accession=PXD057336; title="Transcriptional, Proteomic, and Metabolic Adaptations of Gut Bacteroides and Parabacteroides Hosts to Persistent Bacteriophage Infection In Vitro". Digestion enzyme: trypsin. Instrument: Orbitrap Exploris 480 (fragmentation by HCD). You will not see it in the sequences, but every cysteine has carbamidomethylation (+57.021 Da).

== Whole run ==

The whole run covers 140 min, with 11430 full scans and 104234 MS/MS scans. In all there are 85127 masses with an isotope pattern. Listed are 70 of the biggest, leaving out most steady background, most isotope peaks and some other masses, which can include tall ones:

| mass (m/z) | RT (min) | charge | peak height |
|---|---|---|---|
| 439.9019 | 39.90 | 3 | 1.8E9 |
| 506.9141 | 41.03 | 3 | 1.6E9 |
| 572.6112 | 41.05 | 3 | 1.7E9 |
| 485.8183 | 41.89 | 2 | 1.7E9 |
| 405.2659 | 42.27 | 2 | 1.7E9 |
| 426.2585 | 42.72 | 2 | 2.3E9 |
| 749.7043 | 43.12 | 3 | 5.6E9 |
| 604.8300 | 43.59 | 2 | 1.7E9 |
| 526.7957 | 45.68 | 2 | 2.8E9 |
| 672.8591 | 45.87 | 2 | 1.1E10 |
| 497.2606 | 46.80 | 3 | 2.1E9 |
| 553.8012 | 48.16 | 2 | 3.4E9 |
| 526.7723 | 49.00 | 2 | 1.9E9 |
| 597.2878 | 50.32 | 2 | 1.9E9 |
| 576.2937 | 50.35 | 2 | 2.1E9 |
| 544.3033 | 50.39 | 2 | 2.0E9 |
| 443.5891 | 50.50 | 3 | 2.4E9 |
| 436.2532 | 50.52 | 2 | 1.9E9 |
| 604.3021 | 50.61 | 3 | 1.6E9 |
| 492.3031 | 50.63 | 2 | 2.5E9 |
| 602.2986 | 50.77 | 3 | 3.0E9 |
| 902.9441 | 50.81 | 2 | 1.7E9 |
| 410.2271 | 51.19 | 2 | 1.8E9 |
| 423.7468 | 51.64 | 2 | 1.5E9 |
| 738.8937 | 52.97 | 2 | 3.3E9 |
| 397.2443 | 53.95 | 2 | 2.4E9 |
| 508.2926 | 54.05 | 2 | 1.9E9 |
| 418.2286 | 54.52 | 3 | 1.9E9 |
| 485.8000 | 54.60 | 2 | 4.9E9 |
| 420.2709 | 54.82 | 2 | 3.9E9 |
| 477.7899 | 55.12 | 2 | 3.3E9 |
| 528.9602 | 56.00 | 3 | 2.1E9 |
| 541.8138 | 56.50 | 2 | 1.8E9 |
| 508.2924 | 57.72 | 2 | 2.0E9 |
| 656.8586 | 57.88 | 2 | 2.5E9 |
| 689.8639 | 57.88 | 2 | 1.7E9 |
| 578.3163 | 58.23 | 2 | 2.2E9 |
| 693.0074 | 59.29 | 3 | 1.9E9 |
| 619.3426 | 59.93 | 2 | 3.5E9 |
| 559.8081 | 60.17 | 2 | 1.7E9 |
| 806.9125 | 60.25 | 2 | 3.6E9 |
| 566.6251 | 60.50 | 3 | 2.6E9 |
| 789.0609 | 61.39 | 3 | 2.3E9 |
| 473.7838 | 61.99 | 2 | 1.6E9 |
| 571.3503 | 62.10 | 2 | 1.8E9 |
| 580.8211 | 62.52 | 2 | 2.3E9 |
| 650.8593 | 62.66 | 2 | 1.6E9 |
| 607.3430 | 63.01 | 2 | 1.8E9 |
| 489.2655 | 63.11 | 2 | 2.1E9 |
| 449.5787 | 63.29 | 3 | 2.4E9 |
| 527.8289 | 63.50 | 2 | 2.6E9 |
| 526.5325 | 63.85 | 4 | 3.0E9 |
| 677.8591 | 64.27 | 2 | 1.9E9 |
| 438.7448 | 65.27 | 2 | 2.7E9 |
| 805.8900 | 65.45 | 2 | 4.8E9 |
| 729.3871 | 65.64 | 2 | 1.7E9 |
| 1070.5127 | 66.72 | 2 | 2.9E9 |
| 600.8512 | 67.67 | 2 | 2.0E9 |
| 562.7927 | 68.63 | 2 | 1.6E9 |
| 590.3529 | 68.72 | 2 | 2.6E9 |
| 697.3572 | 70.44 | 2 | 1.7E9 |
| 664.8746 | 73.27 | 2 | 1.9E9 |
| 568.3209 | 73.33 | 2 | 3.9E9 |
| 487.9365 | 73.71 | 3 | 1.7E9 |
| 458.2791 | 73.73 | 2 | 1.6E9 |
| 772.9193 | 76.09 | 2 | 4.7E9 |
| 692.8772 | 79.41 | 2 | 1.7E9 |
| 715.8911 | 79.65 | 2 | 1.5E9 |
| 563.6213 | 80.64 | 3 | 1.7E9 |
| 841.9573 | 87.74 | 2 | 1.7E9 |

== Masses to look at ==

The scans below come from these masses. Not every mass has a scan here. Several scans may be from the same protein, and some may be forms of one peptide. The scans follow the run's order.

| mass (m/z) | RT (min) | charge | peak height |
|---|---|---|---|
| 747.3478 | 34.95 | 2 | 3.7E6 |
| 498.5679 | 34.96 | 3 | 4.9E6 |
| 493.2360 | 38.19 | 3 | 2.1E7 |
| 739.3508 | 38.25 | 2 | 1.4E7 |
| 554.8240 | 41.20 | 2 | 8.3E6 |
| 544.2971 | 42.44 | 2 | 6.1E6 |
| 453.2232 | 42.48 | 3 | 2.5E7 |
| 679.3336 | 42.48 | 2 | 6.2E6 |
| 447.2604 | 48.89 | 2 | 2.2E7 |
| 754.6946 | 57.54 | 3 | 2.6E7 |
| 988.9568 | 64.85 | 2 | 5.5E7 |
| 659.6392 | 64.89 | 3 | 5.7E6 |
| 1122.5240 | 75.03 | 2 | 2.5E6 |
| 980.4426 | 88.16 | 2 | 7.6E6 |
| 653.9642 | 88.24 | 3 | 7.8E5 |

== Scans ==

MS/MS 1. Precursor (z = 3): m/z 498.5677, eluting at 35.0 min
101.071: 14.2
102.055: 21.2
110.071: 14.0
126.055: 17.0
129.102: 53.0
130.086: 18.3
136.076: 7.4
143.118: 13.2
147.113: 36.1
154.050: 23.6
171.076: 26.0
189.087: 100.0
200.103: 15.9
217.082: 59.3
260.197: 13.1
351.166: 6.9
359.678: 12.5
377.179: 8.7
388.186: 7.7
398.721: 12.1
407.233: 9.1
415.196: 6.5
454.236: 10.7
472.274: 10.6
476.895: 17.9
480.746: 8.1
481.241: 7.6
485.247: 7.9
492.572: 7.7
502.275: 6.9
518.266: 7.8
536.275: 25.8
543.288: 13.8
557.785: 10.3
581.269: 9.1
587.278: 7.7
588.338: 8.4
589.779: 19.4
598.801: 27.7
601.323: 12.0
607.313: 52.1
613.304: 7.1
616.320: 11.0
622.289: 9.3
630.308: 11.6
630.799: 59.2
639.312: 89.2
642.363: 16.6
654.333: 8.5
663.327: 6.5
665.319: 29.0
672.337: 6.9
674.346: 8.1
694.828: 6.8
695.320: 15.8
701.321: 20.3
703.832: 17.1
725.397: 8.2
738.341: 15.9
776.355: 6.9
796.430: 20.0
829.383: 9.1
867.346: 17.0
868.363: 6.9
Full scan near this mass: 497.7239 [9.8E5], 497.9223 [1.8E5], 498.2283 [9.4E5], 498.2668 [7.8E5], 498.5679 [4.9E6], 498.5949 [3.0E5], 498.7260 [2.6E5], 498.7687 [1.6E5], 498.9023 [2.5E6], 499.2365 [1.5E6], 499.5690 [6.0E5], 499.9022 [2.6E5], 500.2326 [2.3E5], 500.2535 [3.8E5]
Top hit: SEVRDNQEEM[+15.9949]LK
Certainty: confident
Lower-ranked matches: none found
From: Glutamine synthetase (DWX27_13175, A0A412P7W7, Bacteroides intestinalis)
Peak identities: 101.071 [imm. Q] | 102.055 [imm. E] | 129.102 [y1-H2O] | 130.086 [y1-NH3] | 147.113 [y1] | 189.087 [a2] | 217.082 [b2] | 260.197 [y2] | 351.166 [b6++] | 388.186 [y6-H2O++] | 407.233 [y3] | 415.196 [b7++] | 454.236 [b4-H2O] | 472.274 [y4-CH4SO] | 485.247 [VRDN internal] | 518.266 [y4-H2O] | 536.275 [y4] | 581.269 [y9-NH3++] | 587.278 [b5] | 589.779 [y9++] | 601.323 [y5-CH4SO] | 607.313 [y10-CH4SO++] | 630.308 [y10-H2O++] | 630.799 [y10-NH3++] | 639.312 [y10++] | 665.319 [y5] | 694.828 [y11-H2O++] | 695.320 [y11-NH3++] | 701.321 [b6] | 703.832 [y11++] | 776.355 [y6-NH3] | 829.383 [b7]

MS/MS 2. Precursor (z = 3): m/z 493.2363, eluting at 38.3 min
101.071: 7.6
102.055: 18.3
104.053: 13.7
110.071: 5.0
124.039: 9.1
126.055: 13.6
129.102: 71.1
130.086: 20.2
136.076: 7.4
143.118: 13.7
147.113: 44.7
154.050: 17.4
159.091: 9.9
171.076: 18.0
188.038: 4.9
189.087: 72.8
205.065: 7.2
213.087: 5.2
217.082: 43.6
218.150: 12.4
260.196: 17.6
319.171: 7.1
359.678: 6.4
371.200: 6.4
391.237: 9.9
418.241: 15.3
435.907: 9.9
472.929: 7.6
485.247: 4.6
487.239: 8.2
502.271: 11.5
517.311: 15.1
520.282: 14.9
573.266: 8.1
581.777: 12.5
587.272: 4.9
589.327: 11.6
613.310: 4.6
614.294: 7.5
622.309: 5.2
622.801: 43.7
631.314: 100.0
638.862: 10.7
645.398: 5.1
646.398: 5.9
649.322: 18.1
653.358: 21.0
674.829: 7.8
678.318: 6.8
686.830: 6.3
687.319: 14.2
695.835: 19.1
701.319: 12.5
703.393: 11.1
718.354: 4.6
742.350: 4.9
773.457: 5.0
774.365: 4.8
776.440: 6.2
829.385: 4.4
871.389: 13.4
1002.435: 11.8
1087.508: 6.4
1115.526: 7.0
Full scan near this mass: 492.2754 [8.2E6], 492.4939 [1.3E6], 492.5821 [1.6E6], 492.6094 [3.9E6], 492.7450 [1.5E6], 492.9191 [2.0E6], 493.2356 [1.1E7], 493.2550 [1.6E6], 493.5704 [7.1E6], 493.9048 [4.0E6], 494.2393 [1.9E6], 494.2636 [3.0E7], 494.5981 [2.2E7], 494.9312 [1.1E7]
Relative to scan 1, this peptide measures about 15.99 Da lighter. Shared peaks include scan 1's b2, b5, b6, b7, y1 and y2. Shifted by that mass, divided by the ion's charge: scan 1's y3 to 391.237, y4 to 520.282, y5 to 649.322, y9++ to 581.777, y10++ to 631.314.
Top hit: SEVRDNQEEMLK
Certainty: confident
Lower-ranked matches: none found
From: Glutamine synthetase (DWX27_13175, A0A412P7W7, Bacteroides intestinalis)
Peak identities: 101.071 [imm. Q] | 102.055 [imm. E] | 104.053 [imm. M] | 129.102 [y1-H2O] | 130.086 [y1-NH3] | 147.113 [y1] | 189.087 [a2] | 217.082 [b2] | 260.196 [y2] | 391.237 [y3] | 485.247 [VRDN internal] | 502.271 [y4-H2O] | 520.282 [y4] | 573.266 [y9-NH3++] | 581.777 [y9++] | 587.272 [b5] | 622.309 [y10-H2O++] | 622.801 [y10-NH3++] | 631.314 [y10++] | 649.322 [y5] | 686.830 [y11-H2O++] | 687.319 [y11-NH3++] | 695.835 [y11++] | 701.319 [b6] | 829.385 [b7]

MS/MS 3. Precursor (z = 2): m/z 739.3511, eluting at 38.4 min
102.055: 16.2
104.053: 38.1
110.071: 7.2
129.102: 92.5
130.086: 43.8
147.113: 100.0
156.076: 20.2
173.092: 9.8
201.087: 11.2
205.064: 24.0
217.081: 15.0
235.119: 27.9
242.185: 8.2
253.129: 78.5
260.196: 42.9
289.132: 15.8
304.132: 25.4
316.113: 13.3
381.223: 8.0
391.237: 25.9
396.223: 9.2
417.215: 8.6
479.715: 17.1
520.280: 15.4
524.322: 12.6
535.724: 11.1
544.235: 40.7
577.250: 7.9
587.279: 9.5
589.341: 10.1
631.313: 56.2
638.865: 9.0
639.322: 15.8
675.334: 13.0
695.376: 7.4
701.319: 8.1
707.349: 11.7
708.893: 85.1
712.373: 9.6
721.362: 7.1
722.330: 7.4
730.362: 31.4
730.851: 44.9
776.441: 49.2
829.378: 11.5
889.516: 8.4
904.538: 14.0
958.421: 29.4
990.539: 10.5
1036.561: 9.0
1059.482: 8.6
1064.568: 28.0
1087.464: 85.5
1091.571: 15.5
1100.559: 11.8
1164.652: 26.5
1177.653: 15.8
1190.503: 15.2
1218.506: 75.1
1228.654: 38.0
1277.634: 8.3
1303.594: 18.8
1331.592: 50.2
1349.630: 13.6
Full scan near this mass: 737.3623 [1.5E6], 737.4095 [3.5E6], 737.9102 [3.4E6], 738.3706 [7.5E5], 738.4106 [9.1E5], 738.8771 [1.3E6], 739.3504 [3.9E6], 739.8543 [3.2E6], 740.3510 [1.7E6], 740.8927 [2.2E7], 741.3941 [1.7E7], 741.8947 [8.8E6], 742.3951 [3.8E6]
Same neutral mass as scan 2, at another charge and at about the same time. Recurring here: scan 2's b5, b6, b7, y1, y2, y3, y4 and y10++.
Top hit: SEVRDNQEEMLK
Certainty: confident
Lower-ranked matches: none found
From: Glutamine synthetase (DWX27_13175, A0A412P7W7, Bacteroides intestinalis)
Peak identities: 102.055 [imm. E] | 104.053 [imm. M] | 129.102 [y1-H2O] | 130.086 [y1-NH3] | 147.113 [y1] | 217.081 [b2] | 242.185 [y2-H2O] | 260.196 [y2] | 391.237 [y3] | 479.715 [b8++] | 520.280 [y4] | 535.724 [b9-NH3++] | 544.235 [b9++] | 587.279 [b5] | 631.313 [y10++] | 701.319 [b6] | 829.378 [b7] | 958.421 [b8] | 1087.464 [b9] | 1190.503 [a10] | 1218.506 [b10] | 1303.594 [a11] | 1331.592 [b11]

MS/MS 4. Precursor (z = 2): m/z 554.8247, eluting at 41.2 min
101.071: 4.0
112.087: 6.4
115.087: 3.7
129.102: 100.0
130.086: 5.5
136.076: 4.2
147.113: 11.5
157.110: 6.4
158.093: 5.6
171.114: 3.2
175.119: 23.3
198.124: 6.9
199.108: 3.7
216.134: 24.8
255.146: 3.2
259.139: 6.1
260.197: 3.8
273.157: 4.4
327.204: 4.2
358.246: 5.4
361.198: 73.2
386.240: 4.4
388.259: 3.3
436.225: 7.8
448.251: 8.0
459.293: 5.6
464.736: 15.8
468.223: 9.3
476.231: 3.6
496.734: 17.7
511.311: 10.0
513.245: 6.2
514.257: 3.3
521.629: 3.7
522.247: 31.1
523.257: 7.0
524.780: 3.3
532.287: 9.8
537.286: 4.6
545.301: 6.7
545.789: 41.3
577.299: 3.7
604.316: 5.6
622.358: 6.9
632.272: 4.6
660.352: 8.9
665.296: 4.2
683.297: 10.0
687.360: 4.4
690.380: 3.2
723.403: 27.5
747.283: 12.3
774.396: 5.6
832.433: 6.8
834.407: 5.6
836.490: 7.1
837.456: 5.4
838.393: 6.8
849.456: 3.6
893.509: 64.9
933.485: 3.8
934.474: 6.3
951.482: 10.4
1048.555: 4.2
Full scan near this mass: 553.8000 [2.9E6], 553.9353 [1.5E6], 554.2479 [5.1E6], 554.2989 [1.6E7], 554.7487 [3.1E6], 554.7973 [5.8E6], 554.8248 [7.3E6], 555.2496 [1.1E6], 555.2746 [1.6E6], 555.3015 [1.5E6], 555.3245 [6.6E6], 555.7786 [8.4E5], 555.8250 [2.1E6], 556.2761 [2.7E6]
Top hit: SKGITYAQLK
Certainty: probable
Lower-ranked matches: none found
From: Membrane-bound lytic murein transglycosylase D (mltD_2, A0A6N2XCK1, Bacteroides intestinalis)
Peak identities: 101.071 [imm. Q] | 129.102 [y1-H2O] | 130.086 [y1-NH3] | 136.076 [imm. Y] | 147.113 [y1] | 198.124 [b2-H2O] | 199.108 [b2-NH3] | 216.134 [b2] | 255.146 [b3-H2O] | 260.197 [y2] | 273.157 [b3] | 358.246 [a4] | 361.198 [b7++] | 386.240 [b4] | 388.259 [y3] | 459.293 [y4] | 511.311 [y9++] | 622.358 [y5] | 723.403 [y6] | 836.490 [y7] | 849.456 [b8] | 893.509 [y8]
Likely also present: RNFIETATR/2 at m/z 554.30, with 175.119 [y1] | 448.251 [y4] | 660.352 [b5] | 690.380 [y6] | 832.433 [b7] | 933.485 [b8]

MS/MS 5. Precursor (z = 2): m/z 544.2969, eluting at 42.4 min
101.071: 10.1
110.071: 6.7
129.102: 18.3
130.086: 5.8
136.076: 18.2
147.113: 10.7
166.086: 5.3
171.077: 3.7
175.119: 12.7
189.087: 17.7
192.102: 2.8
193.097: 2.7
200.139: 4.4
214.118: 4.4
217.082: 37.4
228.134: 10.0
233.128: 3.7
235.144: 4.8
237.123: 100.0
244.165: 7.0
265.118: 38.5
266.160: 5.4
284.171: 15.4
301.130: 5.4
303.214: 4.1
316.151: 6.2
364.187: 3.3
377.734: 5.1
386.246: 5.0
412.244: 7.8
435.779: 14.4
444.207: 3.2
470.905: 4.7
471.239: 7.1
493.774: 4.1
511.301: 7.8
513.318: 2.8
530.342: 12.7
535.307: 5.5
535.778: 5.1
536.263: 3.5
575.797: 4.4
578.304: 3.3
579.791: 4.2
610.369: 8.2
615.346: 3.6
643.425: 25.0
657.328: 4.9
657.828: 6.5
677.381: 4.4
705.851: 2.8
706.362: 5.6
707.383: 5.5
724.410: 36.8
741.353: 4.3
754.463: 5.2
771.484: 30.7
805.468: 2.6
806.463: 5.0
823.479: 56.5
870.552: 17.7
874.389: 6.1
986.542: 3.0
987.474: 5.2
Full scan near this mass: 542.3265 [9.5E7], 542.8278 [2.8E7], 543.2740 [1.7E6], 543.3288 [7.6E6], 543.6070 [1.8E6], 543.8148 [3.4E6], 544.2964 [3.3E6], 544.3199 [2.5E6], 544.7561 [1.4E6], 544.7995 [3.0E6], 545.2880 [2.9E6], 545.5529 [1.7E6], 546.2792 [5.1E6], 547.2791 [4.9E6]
Top hit: TYVNVNIHK
Certainty: confident
Lower-ranked matches: none found
From: Glutamine synthetase (DWX27_13175, A0A412P7W7, Bacteroides intestinalis)
Peak identities: 110.071 [imm. H] | 129.102 [y1-H2O] | 130.086 [y1-NH3] | 136.076 [imm. Y] | 147.113 [y1] | 200.139 [NI-CO internal] | 214.118 [VN internal] | 228.134 [NI internal] | 237.123 [a2] | 265.118 [b2] | 266.160 [y2-H2O] | 284.171 [y2] | 364.187 [b3] | 412.244 [y7++] | 493.774 [y8++] | 511.301 [y4] | 610.369 [y5] | 707.383 [y6-NH3] | 724.410 [y6] | 823.479 [y7] | 986.542 [y8]
Likely also present: SEVQLNIKR/2 at m/z 543.82, with 175.119 [y1] | 217.082 [b2] | 303.214 [y2] | 316.151 [b3] | 444.207 [b4] | 530.342 [y4] | 643.425 [y5] | 771.484 [y6] | 870.552 [y7]

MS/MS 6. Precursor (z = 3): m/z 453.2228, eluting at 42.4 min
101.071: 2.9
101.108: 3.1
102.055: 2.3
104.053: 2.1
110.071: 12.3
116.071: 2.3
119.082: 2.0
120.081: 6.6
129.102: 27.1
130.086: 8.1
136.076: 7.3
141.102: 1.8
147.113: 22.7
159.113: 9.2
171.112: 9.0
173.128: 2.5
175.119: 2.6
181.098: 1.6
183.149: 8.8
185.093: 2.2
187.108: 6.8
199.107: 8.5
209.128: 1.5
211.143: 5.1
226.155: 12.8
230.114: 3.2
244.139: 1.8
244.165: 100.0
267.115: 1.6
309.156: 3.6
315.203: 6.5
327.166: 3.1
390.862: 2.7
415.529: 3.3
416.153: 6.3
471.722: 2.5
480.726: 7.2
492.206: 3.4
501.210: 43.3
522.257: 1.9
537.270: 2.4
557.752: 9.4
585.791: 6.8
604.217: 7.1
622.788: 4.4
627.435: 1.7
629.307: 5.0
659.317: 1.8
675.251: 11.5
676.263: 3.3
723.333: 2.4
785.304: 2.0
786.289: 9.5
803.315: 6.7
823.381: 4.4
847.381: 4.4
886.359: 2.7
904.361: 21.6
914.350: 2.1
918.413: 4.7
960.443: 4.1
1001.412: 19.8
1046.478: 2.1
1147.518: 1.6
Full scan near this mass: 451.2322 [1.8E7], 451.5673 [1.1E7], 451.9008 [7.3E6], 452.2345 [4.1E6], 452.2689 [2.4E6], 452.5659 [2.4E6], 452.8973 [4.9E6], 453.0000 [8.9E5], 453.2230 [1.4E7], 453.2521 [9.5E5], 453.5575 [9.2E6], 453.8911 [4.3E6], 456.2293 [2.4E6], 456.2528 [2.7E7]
Top hit: IPTQAGMHYDPK
Certainty: confident
Lower-ranked matches: none found
From: Membrane-bound lytic murein transglycosylase D (mltD_2, A0A6N2XCK1, Bacteroides intestinalis)
Peak identities: 101.071 [imm. Q] | 101.108 [imm. K] | 104.053 [imm. M] | 110.071 [imm. H] | 129.102 [y1-H2O] | 130.086 [y1-NH3] | 136.076 [imm. Y] | 147.113 [y1] | 183.149 [a2] | 211.143 [b2] | 226.155 [y2-H2O] | 244.165 [y2] | 309.156 [PTQ-H2O internal] | 327.166 [PTQ internal] | 415.529 [y11+++] | 416.153 [HYD internal] | 522.257 [y4] | 557.752 [b10++] | 622.788 [y11++] | 659.317 [y5] | 847.381 [y7] | 918.413 [y8] | 1046.478 [y9] | 1147.518 [y10]

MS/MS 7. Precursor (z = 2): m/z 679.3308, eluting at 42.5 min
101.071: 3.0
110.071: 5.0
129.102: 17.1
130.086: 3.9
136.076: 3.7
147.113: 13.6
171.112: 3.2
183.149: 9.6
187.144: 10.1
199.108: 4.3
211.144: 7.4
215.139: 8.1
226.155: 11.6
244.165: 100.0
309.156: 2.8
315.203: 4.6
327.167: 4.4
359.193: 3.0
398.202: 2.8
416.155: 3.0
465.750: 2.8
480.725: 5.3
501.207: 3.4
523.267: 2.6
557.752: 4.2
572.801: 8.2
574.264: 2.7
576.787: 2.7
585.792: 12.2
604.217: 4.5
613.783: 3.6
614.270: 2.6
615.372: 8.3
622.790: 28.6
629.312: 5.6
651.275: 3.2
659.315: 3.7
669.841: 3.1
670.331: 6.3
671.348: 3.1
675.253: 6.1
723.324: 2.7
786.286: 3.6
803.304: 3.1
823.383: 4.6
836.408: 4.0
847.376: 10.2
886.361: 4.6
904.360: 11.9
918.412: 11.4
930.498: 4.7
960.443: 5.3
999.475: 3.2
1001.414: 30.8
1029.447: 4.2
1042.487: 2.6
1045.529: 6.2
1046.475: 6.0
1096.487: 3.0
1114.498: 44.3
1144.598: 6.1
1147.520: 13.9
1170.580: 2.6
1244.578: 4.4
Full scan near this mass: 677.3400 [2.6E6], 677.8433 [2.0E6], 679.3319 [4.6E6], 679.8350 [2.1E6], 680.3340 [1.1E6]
The same neutral mass as scan 6, at another charge and at about the same time. Shared peaks include scan 6's y1, y2, y5, y7, y8, y9, y10 and y11++.
Top hit: IPTQAGMHYDPK
Certainty: confident
Lower-ranked matches: none found
From: Membrane-bound lytic murein transglycosylase D (mltD_2, A0A6N2XCK1, Bacteroides intestinalis)
Peak identities: 101.071 [imm. Q] | 110.071 [imm. H] | 129.102 [y1-H2O] | 130.086 [y1-NH3] | 136.076 [imm. Y] | 147.113 [y1] | 171.112 [PT-CO internal] | 183.149 [a2] | 199.108 [PT internal] | 211.144 [b2] | 226.155 [y2-H2O] | 244.165 [y2] | 309.156 [PTQ-H2O internal] | 327.167 [PTQ internal] | 359.193 [y3] | 398.202 [PTQA internal] | 416.155 [HYD internal] | 557.752 [b10++] | 574.264 [y10++] | 613.783 [y11-H2O++] | 622.790 [y11++] | 659.315 [y5] | 670.331 [parent-H2O++] | 836.408 [b8] | 847.376 [y7] | 918.412 [y8] | 999.475 [b9] | 1029.447 [y9-NH3] | 1046.475 [y9] | 1096.487 [b10-H2O] | 1114.498 [b10] | 1147.520 [y10] | 1244.578 [y11]
Likely also present: VSPLHTDEYPAK/2 at m/z 678.84, with 315.203 [y3] | 823.383 [y7] | 960.443 [y8] | 1042.487 [b9] | 1170.580 [y10]

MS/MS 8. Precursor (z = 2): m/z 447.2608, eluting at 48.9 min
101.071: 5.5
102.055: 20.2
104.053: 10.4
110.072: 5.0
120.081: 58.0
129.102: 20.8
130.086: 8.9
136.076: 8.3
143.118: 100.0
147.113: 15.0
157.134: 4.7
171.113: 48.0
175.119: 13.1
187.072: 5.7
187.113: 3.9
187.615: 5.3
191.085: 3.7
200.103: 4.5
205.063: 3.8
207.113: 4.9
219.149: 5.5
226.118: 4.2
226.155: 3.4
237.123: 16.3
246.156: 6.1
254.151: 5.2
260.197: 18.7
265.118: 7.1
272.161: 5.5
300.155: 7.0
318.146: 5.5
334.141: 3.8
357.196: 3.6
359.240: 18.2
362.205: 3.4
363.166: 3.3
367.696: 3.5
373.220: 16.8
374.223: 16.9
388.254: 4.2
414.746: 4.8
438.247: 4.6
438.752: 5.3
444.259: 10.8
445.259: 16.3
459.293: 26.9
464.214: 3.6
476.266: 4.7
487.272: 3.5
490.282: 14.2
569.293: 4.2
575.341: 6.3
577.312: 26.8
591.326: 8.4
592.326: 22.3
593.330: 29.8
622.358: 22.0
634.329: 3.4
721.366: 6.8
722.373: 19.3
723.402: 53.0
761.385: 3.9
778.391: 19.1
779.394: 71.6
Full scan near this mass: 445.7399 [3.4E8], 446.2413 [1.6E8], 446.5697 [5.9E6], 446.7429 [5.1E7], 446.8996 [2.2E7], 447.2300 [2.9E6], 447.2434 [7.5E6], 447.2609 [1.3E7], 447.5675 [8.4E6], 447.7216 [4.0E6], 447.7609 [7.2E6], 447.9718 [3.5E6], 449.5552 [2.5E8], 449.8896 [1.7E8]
Against scan 4, the neutral mass is about 215.13 Da lighter. Shared peaks include that scan's y1, y2, y3, y4, y5 and y6. Shifted by that mass: scan 4's b4 to 171.113 (b2 here).
Top hit: GITYAQLK
Certainty: probable
Lower-ranked matches: none found
From: Membrane-bound lytic murein transglycosylase D (mltD_2, A0A6N2XCK1, Bacteroides intestinalis)
Peak identities: 101.071 [imm. Q] | 129.102 [y1-H2O] | 130.086 [y1-NH3] | 136.076 [imm. Y] | 143.118 [a2] | 147.113 [y1] | 171.113 [b2] | 254.151 [b3-H2O] | 260.197 [y2] | 272.161 [b3] | 362.205 [y6++] | 363.166 [YAQ internal] | 388.254 [y3] | 438.247 [parent-H2O++] | 459.293 [y4] | 464.214 [TYAQ internal] | 622.358 [y5] | 723.402 [y6]

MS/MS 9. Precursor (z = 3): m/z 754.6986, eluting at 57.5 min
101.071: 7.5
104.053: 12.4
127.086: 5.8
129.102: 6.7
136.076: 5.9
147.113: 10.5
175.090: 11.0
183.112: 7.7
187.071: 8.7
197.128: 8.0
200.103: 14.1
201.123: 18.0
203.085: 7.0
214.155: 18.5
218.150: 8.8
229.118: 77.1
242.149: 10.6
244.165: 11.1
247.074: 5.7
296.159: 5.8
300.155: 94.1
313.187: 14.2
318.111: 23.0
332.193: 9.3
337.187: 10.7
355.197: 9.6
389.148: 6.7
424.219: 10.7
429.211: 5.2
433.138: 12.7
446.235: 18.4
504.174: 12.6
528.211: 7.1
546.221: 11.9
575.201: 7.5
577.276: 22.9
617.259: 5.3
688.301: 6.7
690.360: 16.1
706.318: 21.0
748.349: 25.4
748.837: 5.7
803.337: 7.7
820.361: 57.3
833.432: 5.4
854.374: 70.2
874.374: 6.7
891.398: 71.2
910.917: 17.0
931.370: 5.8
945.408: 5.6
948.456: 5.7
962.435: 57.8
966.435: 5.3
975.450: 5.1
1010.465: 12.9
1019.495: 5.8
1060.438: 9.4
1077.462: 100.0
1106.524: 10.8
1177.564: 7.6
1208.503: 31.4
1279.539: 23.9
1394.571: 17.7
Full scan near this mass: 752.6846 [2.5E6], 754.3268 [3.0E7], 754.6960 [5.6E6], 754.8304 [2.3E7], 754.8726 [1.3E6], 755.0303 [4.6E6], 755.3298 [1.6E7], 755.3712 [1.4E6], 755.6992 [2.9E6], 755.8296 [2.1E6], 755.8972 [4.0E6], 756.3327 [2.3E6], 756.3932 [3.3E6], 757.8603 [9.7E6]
Top hit: QLAQLPDSCAASADCLEKQR at M+1
Certainty: confident
Lower-ranked matches: none found
From: Glutamine synthetase (DWX27_13175, A0A412P7W7, Bacteroides intestinalis)
Peak identities: 101.071 [a1] | 214.155 [a2] | 242.149 [b2] | 296.159 [b3-NH3] | 313.187 [b3] | 389.148 [DCL internal] | 424.219 [b4-NH3] | 833.432 [y6] | 854.374 [y15++] | 910.917 [y16++] | 948.456 [y7] | 966.435 [y17-NH3++] | 1010.465 [y18++] | 1019.495 [y8] | 1106.524 [y9] | 1177.564 [y10]

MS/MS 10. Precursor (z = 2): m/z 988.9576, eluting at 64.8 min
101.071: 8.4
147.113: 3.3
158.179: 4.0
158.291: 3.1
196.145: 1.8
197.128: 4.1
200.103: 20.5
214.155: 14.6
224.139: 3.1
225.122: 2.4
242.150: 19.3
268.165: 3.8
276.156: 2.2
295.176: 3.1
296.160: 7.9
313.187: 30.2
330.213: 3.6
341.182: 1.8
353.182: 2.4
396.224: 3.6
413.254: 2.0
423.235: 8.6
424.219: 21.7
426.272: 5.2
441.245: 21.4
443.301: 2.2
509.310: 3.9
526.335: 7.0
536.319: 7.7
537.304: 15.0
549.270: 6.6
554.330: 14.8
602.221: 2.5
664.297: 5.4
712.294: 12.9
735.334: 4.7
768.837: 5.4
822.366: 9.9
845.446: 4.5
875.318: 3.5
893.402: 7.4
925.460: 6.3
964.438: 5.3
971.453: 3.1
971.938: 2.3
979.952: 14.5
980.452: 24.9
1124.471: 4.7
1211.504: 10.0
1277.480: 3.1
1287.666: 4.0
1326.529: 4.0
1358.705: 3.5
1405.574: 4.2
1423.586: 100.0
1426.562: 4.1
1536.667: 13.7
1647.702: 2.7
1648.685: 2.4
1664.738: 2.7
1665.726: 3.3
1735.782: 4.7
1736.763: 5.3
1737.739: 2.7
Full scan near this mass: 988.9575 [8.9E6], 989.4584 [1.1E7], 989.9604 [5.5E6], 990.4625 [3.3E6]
Top hit: QLAQLPDSCAASADCLEK
Certainty: confident
Lower-ranked matches: none found
From: Glutamine synthetase (DWX27_13175, A0A412P7W7, Bacteroides intestinalis)
Peak identities: 101.071 [a1] | 147.113 [y1] | 200.103 [AQ internal] | 214.155 [a2] | 224.139 [b2-H2O] | 225.122 [b2-NH3] | 242.150 [b2] | 276.156 [y2] | 295.176 [b3-H2O] | 296.160 [b3-NH3] | 313.187 [b3] | 413.254 [a4] | 423.235 [b4-H2O] | 424.219 [b4-NH3] | 426.272 [LAQL internal] | 441.245 [b4] | 526.335 [a5] | 536.319 [b5-H2O] | 537.304 [b5-NH3] | 549.270 [y4] | 554.330 [b5] | 602.221 [PDSCAA internal] | 664.297 [y5] | 712.294 [y13++] | 735.334 [y6] | 768.837 [y14++] | 822.366 [y7] | 893.402 [y8] | 964.438 [y9] | 979.952 [parent-H2O++] | 980.452 [parent-NH3++] | 1124.471 [y10] | 1211.504 [y11] | 1326.529 [y12] | 1405.574 [y13-H2O] | 1423.586 [y13] | 1536.667 [y14] | 1647.702 [y15-NH3] | 1664.738 [y15]

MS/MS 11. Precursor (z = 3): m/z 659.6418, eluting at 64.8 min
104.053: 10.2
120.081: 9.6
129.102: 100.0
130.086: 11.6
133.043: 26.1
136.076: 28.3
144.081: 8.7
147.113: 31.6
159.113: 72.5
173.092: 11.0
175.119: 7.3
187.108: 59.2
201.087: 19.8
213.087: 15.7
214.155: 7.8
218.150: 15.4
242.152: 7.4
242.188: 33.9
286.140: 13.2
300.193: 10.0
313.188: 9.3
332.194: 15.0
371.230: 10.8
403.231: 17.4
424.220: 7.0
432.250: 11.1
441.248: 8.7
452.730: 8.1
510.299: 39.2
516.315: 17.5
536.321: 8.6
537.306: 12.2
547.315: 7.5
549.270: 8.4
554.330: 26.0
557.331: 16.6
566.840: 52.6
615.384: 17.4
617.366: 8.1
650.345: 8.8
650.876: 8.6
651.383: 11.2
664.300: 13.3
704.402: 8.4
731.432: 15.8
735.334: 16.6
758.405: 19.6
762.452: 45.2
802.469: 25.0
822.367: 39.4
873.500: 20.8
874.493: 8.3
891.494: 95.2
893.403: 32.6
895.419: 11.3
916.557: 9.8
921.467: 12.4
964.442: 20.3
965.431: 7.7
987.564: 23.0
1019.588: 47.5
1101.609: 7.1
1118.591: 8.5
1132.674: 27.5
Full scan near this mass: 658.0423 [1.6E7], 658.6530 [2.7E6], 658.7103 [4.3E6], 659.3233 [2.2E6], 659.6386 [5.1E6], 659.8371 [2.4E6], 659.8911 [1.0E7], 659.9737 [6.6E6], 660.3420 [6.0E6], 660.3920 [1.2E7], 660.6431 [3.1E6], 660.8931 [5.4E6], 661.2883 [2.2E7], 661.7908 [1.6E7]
Same neutral mass as scan 10, at another charge and at about the same time. Shared peaks include that scan's b5, y1, y4, y5, y6, y7, y8 and y9.
Top hit: QLAQLPDSCAASADCLEK
Certainty: confident
Lower-ranked matches: none found
From: Glutamine synthetase (DWX27_13175, A0A412P7W7, Bacteroides intestinalis)
Peak identities: 129.102 [y1-H2O] | 130.086 [y1-NH3] | 133.043 [imm. C(cam)] | 147.113 [y1] | 214.155 [a2] | 242.152 [b2] | 313.188 [b3] | 371.230 [y3-H2O] | 424.220 [b4-NH3] | 441.248 [b4] | 536.321 [b5-H2O] | 537.306 [b5-NH3] | 549.270 [y4] | 554.330 [b5] | 651.383 [b6] | 664.300 [y5] | 735.334 [y6] | 822.367 [y7] | 893.403 [y8] | 964.442 [y9]
Likely also present: SVLKEFVLANAK/2 at m/z 659.89, with 187.108 [b2] | 218.150 [y2] | 300.193 [b3] | 332.194 [y3] | 403.231 [y4] | 516.315 [y5] | 557.331 [b5] | 615.384 [y6] | 704.402 [b6] | 762.452 [y7] | 891.494 [y8] | 916.557 [b8] | 1019.588 [y9] | 1132.674 [y10]

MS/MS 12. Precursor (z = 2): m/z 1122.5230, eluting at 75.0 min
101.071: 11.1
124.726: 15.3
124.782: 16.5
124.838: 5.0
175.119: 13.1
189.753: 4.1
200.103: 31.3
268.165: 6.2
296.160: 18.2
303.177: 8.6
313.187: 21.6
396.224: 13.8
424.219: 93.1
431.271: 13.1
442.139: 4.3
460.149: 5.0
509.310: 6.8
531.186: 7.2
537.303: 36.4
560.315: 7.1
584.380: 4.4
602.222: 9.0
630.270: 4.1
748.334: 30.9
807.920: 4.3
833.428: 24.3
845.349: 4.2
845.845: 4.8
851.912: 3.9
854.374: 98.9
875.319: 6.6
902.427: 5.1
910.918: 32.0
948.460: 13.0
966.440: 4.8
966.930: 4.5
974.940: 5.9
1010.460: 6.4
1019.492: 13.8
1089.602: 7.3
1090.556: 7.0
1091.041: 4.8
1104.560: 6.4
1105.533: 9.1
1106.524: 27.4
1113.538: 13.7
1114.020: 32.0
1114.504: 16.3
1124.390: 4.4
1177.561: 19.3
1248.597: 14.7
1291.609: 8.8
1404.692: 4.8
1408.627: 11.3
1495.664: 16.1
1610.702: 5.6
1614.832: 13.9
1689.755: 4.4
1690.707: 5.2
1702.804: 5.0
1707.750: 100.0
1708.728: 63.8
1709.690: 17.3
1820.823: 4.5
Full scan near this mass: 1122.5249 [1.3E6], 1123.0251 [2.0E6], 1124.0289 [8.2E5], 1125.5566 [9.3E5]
Top hit: [-17.0265]-QLAQLPDSCAASADCLEKQR
Certainty: confident
Lower-ranked matches: none found
From: Glutamine synthetase (DWX27_13175, A0A412P7W7, Bacteroides intestinalis)
Peak identities: 101.071 [imm. Q] | 175.119 [y1] | 200.103 [AQ internal] | 268.165 [a3] | 296.160 [b3] | 303.177 [y2] | 313.187 [LAQ internal] | 396.224 [a4] | 424.219 [b4] | 431.271 [y3] | 460.149 [PDSC internal] | 509.310 [a5] | 531.186 [PDSCA internal] | 537.303 [b5] | 560.315 [y4] | 602.222 [PDSCAA internal] | 748.334 [y13++] | 833.428 [y6] | 854.374 [y15++] | 910.918 [y16++] | 948.460 [y7] | 966.440 [y17-NH3++] | 974.940 [y17++] | 1010.460 [y18++] | 1019.492 [y8] | 1106.524 [y9] | 1177.561 [y10] | 1248.597 [y11] | 1408.627 [y12] | 1495.664 [y13] | 1610.702 [y14] | 1690.707 [y15-NH3] | 1707.750 [y15] | 1820.823 [y16]

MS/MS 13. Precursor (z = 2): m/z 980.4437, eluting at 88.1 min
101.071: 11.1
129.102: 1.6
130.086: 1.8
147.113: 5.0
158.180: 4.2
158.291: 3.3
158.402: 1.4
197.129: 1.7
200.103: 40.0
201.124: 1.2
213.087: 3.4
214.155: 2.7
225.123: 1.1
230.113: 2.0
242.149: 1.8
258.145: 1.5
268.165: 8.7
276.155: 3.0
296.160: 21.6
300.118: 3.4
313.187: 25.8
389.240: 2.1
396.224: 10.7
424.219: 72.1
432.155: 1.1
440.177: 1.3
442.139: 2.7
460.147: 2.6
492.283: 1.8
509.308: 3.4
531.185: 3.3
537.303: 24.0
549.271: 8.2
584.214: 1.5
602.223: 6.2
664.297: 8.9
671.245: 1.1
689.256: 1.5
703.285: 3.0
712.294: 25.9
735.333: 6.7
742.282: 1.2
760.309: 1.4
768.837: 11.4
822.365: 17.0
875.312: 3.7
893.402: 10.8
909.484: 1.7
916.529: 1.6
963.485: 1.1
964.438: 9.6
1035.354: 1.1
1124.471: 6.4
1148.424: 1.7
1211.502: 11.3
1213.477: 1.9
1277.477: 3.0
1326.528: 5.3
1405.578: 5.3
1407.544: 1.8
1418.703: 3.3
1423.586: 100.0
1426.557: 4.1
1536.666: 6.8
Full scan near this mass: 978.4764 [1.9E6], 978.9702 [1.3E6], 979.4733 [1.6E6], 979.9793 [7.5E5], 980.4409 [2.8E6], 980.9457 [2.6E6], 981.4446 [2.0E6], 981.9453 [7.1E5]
Relative to scan 10, the neutral mass is about 17.03 Da lighter. Shared peaks include scan 10's y9, y10, y11, y12, y13, y13++, y14 and y14++. Shifted by that mass: scan 10's b2 to 225.123, b3 to 296.160, b4 to 424.219, b5 to 537.303.
Top hit: [-17.0265]-QLAQLPDSCAASADCLEK
Certainty: confident
Lower-ranked matches: none found
From: Glutamine synthetase (DWX27_13175, A0A412P7W7, Bacteroides intestinalis)
Peak identities: 101.071 [imm. Q] | 129.102 [y1-H2O] | 130.086 [y1-NH3] | 147.113 [y1] | 197.129 [a2] | 200.103 [AQ internal] | 213.087 [PD internal] | 214.155 [QL-CO internal] | 225.123 [b2] | 230.113 [AAS internal] | 242.149 [QL internal] | 258.145 [y2-H2O] | 268.165 [a3] | 276.155 [y2] | 296.160 [b3] | 300.118 [PDS internal] | 313.187 [LAQ internal] | 389.240 [y3] | 396.224 [a4] | 424.219 [b4] | 460.147 [PDSC internal] | 509.308 [a5] | 531.185 [PDSCA internal] | 537.303 [b5] | 549.271 [y4] | 602.223 [PDSCAA internal] | 664.297 [y5] | 703.285 [y13-H2O++] | 712.294 [y13++] | 735.333 [y6] | 768.837 [y14++] | 822.365 [y7] | 893.402 [y8] | 964.438 [y9] | 1124.471 [y10] | 1211.502 [y11] | 1326.528 [y12] | 1405.578 [y13-H2O] | 1423.586 [y13] | 1536.666 [y14]

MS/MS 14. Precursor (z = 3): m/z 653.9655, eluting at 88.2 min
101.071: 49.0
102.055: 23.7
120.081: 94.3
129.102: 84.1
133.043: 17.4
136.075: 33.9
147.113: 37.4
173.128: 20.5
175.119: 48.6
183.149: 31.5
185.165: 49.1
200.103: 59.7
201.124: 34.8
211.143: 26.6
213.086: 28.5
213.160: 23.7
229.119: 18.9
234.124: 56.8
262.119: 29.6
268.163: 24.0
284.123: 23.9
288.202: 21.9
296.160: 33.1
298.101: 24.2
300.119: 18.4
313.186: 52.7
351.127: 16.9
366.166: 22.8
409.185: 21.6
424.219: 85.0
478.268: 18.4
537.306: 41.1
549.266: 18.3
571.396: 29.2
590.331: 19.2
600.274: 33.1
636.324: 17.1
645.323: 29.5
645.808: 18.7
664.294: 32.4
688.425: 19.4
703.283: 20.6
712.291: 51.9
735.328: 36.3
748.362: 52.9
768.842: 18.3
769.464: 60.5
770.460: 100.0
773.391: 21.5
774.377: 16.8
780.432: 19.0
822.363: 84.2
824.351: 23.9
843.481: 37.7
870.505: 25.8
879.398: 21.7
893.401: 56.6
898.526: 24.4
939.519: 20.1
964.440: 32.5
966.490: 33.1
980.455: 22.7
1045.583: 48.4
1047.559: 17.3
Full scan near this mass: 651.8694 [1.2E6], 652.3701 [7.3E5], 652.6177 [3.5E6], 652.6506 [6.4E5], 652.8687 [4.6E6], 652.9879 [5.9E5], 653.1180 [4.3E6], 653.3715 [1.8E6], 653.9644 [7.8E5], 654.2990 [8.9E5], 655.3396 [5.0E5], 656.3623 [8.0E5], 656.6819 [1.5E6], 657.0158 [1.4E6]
The same neutral mass as scan 13, at another charge and at about the same time. Shared peaks include scan 13's y4, y5, y6, y7, y8, y9, y13++ and y14++.
Top hit: [-17.0265]-QLAQLPDSCAASADCLEK
Certainty: confident
Lower-ranked matches: none found
From: Glutamine synthetase (DWX27_13175, A0A412P7W7, Bacteroides intestinalis)
Peak identities: 101.071 [imm. Q] | 102.055 [imm. E] | 129.102 [y1-H2O] | 133.043 [imm. C(cam)] | 147.113 [y1] | 268.163 [a3] | 296.160 [b3] | 300.119 [PDS internal] | 313.186 [LAQ internal] | 424.219 [b4] | 537.306 [b5] | 549.266 [y4] | 664.294 [y5] | 703.283 [y13-H2O++] | 712.291 [y13++] | 735.328 [y6] | 768.842 [y14++] | 822.363 [y7] | 824.351 [y15-NH3++] | 893.401 [y8] | 964.440 [y9]

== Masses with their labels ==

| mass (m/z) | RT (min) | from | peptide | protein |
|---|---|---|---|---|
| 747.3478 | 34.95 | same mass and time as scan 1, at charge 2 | SEVRDNQEEM[+15.9949]LK | Glutamine synthetase (A0A412P7W7) |
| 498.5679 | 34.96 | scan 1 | SEVRDNQEEM[+15.9949]LK | Glutamine synthetase (A0A412P7W7) |
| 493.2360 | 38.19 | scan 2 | SEVRDNQEEMLK | Glutamine synthetase (A0A412P7W7) |
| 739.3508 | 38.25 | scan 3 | SEVRDNQEEMLK | Glutamine synthetase (A0A412P7W7) |
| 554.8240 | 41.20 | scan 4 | SKGITYAQLK | Membrane-bound lytic murein transglycosylase D (A0A6N2XCK1) |
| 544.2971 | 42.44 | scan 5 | TYVNVNIHK | Glutamine synthetase (A0A412P7W7) |
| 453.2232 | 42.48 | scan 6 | IPTQAGMHYDPK | Membrane-bound lytic murein transglycosylase D (A0A6N2XCK1) |
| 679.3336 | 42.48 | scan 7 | IPTQAGMHYDPK | Membrane-bound lytic murein transglycosylase D (A0A6N2XCK1) |
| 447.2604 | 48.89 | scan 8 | GITYAQLK | Membrane-bound lytic murein transglycosylase D (A0A6N2XCK1) |
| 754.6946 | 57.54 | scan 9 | QLAQLPDSCAASADCLEKQR at M+1 | Glutamine synthetase (A0A412P7W7) |
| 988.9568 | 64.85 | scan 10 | QLAQLPDSCAASADCLEK | Glutamine synthetase (A0A412P7W7) |
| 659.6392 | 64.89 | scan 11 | QLAQLPDSCAASADCLEK | Glutamine synthetase (A0A412P7W7) |
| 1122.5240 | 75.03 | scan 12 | [-17.0265]-QLAQLPDSCAASADCLEKQR | Glutamine synthetase (A0A412P7W7) |
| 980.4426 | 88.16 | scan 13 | [-17.0265]-QLAQLPDSCAASADCLEK | Glutamine synthetase (A0A412P7W7) |
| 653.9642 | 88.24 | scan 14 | [-17.0265]-QLAQLPDSCAASADCLEK | Glutamine synthetase (A0A412P7W7) |

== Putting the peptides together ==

- Scans 1, 2, 3, 5, 9, 10, 11, 12, 13 and 14: 4 peptides of Glutamine synthetase (DWX27_13175, A0A412P7W7, Bacteroides intestinalis). These scans cover residues 413-421, 430-449 and 480-491 of its 500 residues.
- Scans 4, 6, 7 and 8: 3 peptides of Membrane-bound lytic murein transglycosylase D (mltD_2, A0A6N2XCK1, Bacteroides intestinalis). These scans cover residues 271-280 and 303-314 of its 326 residues.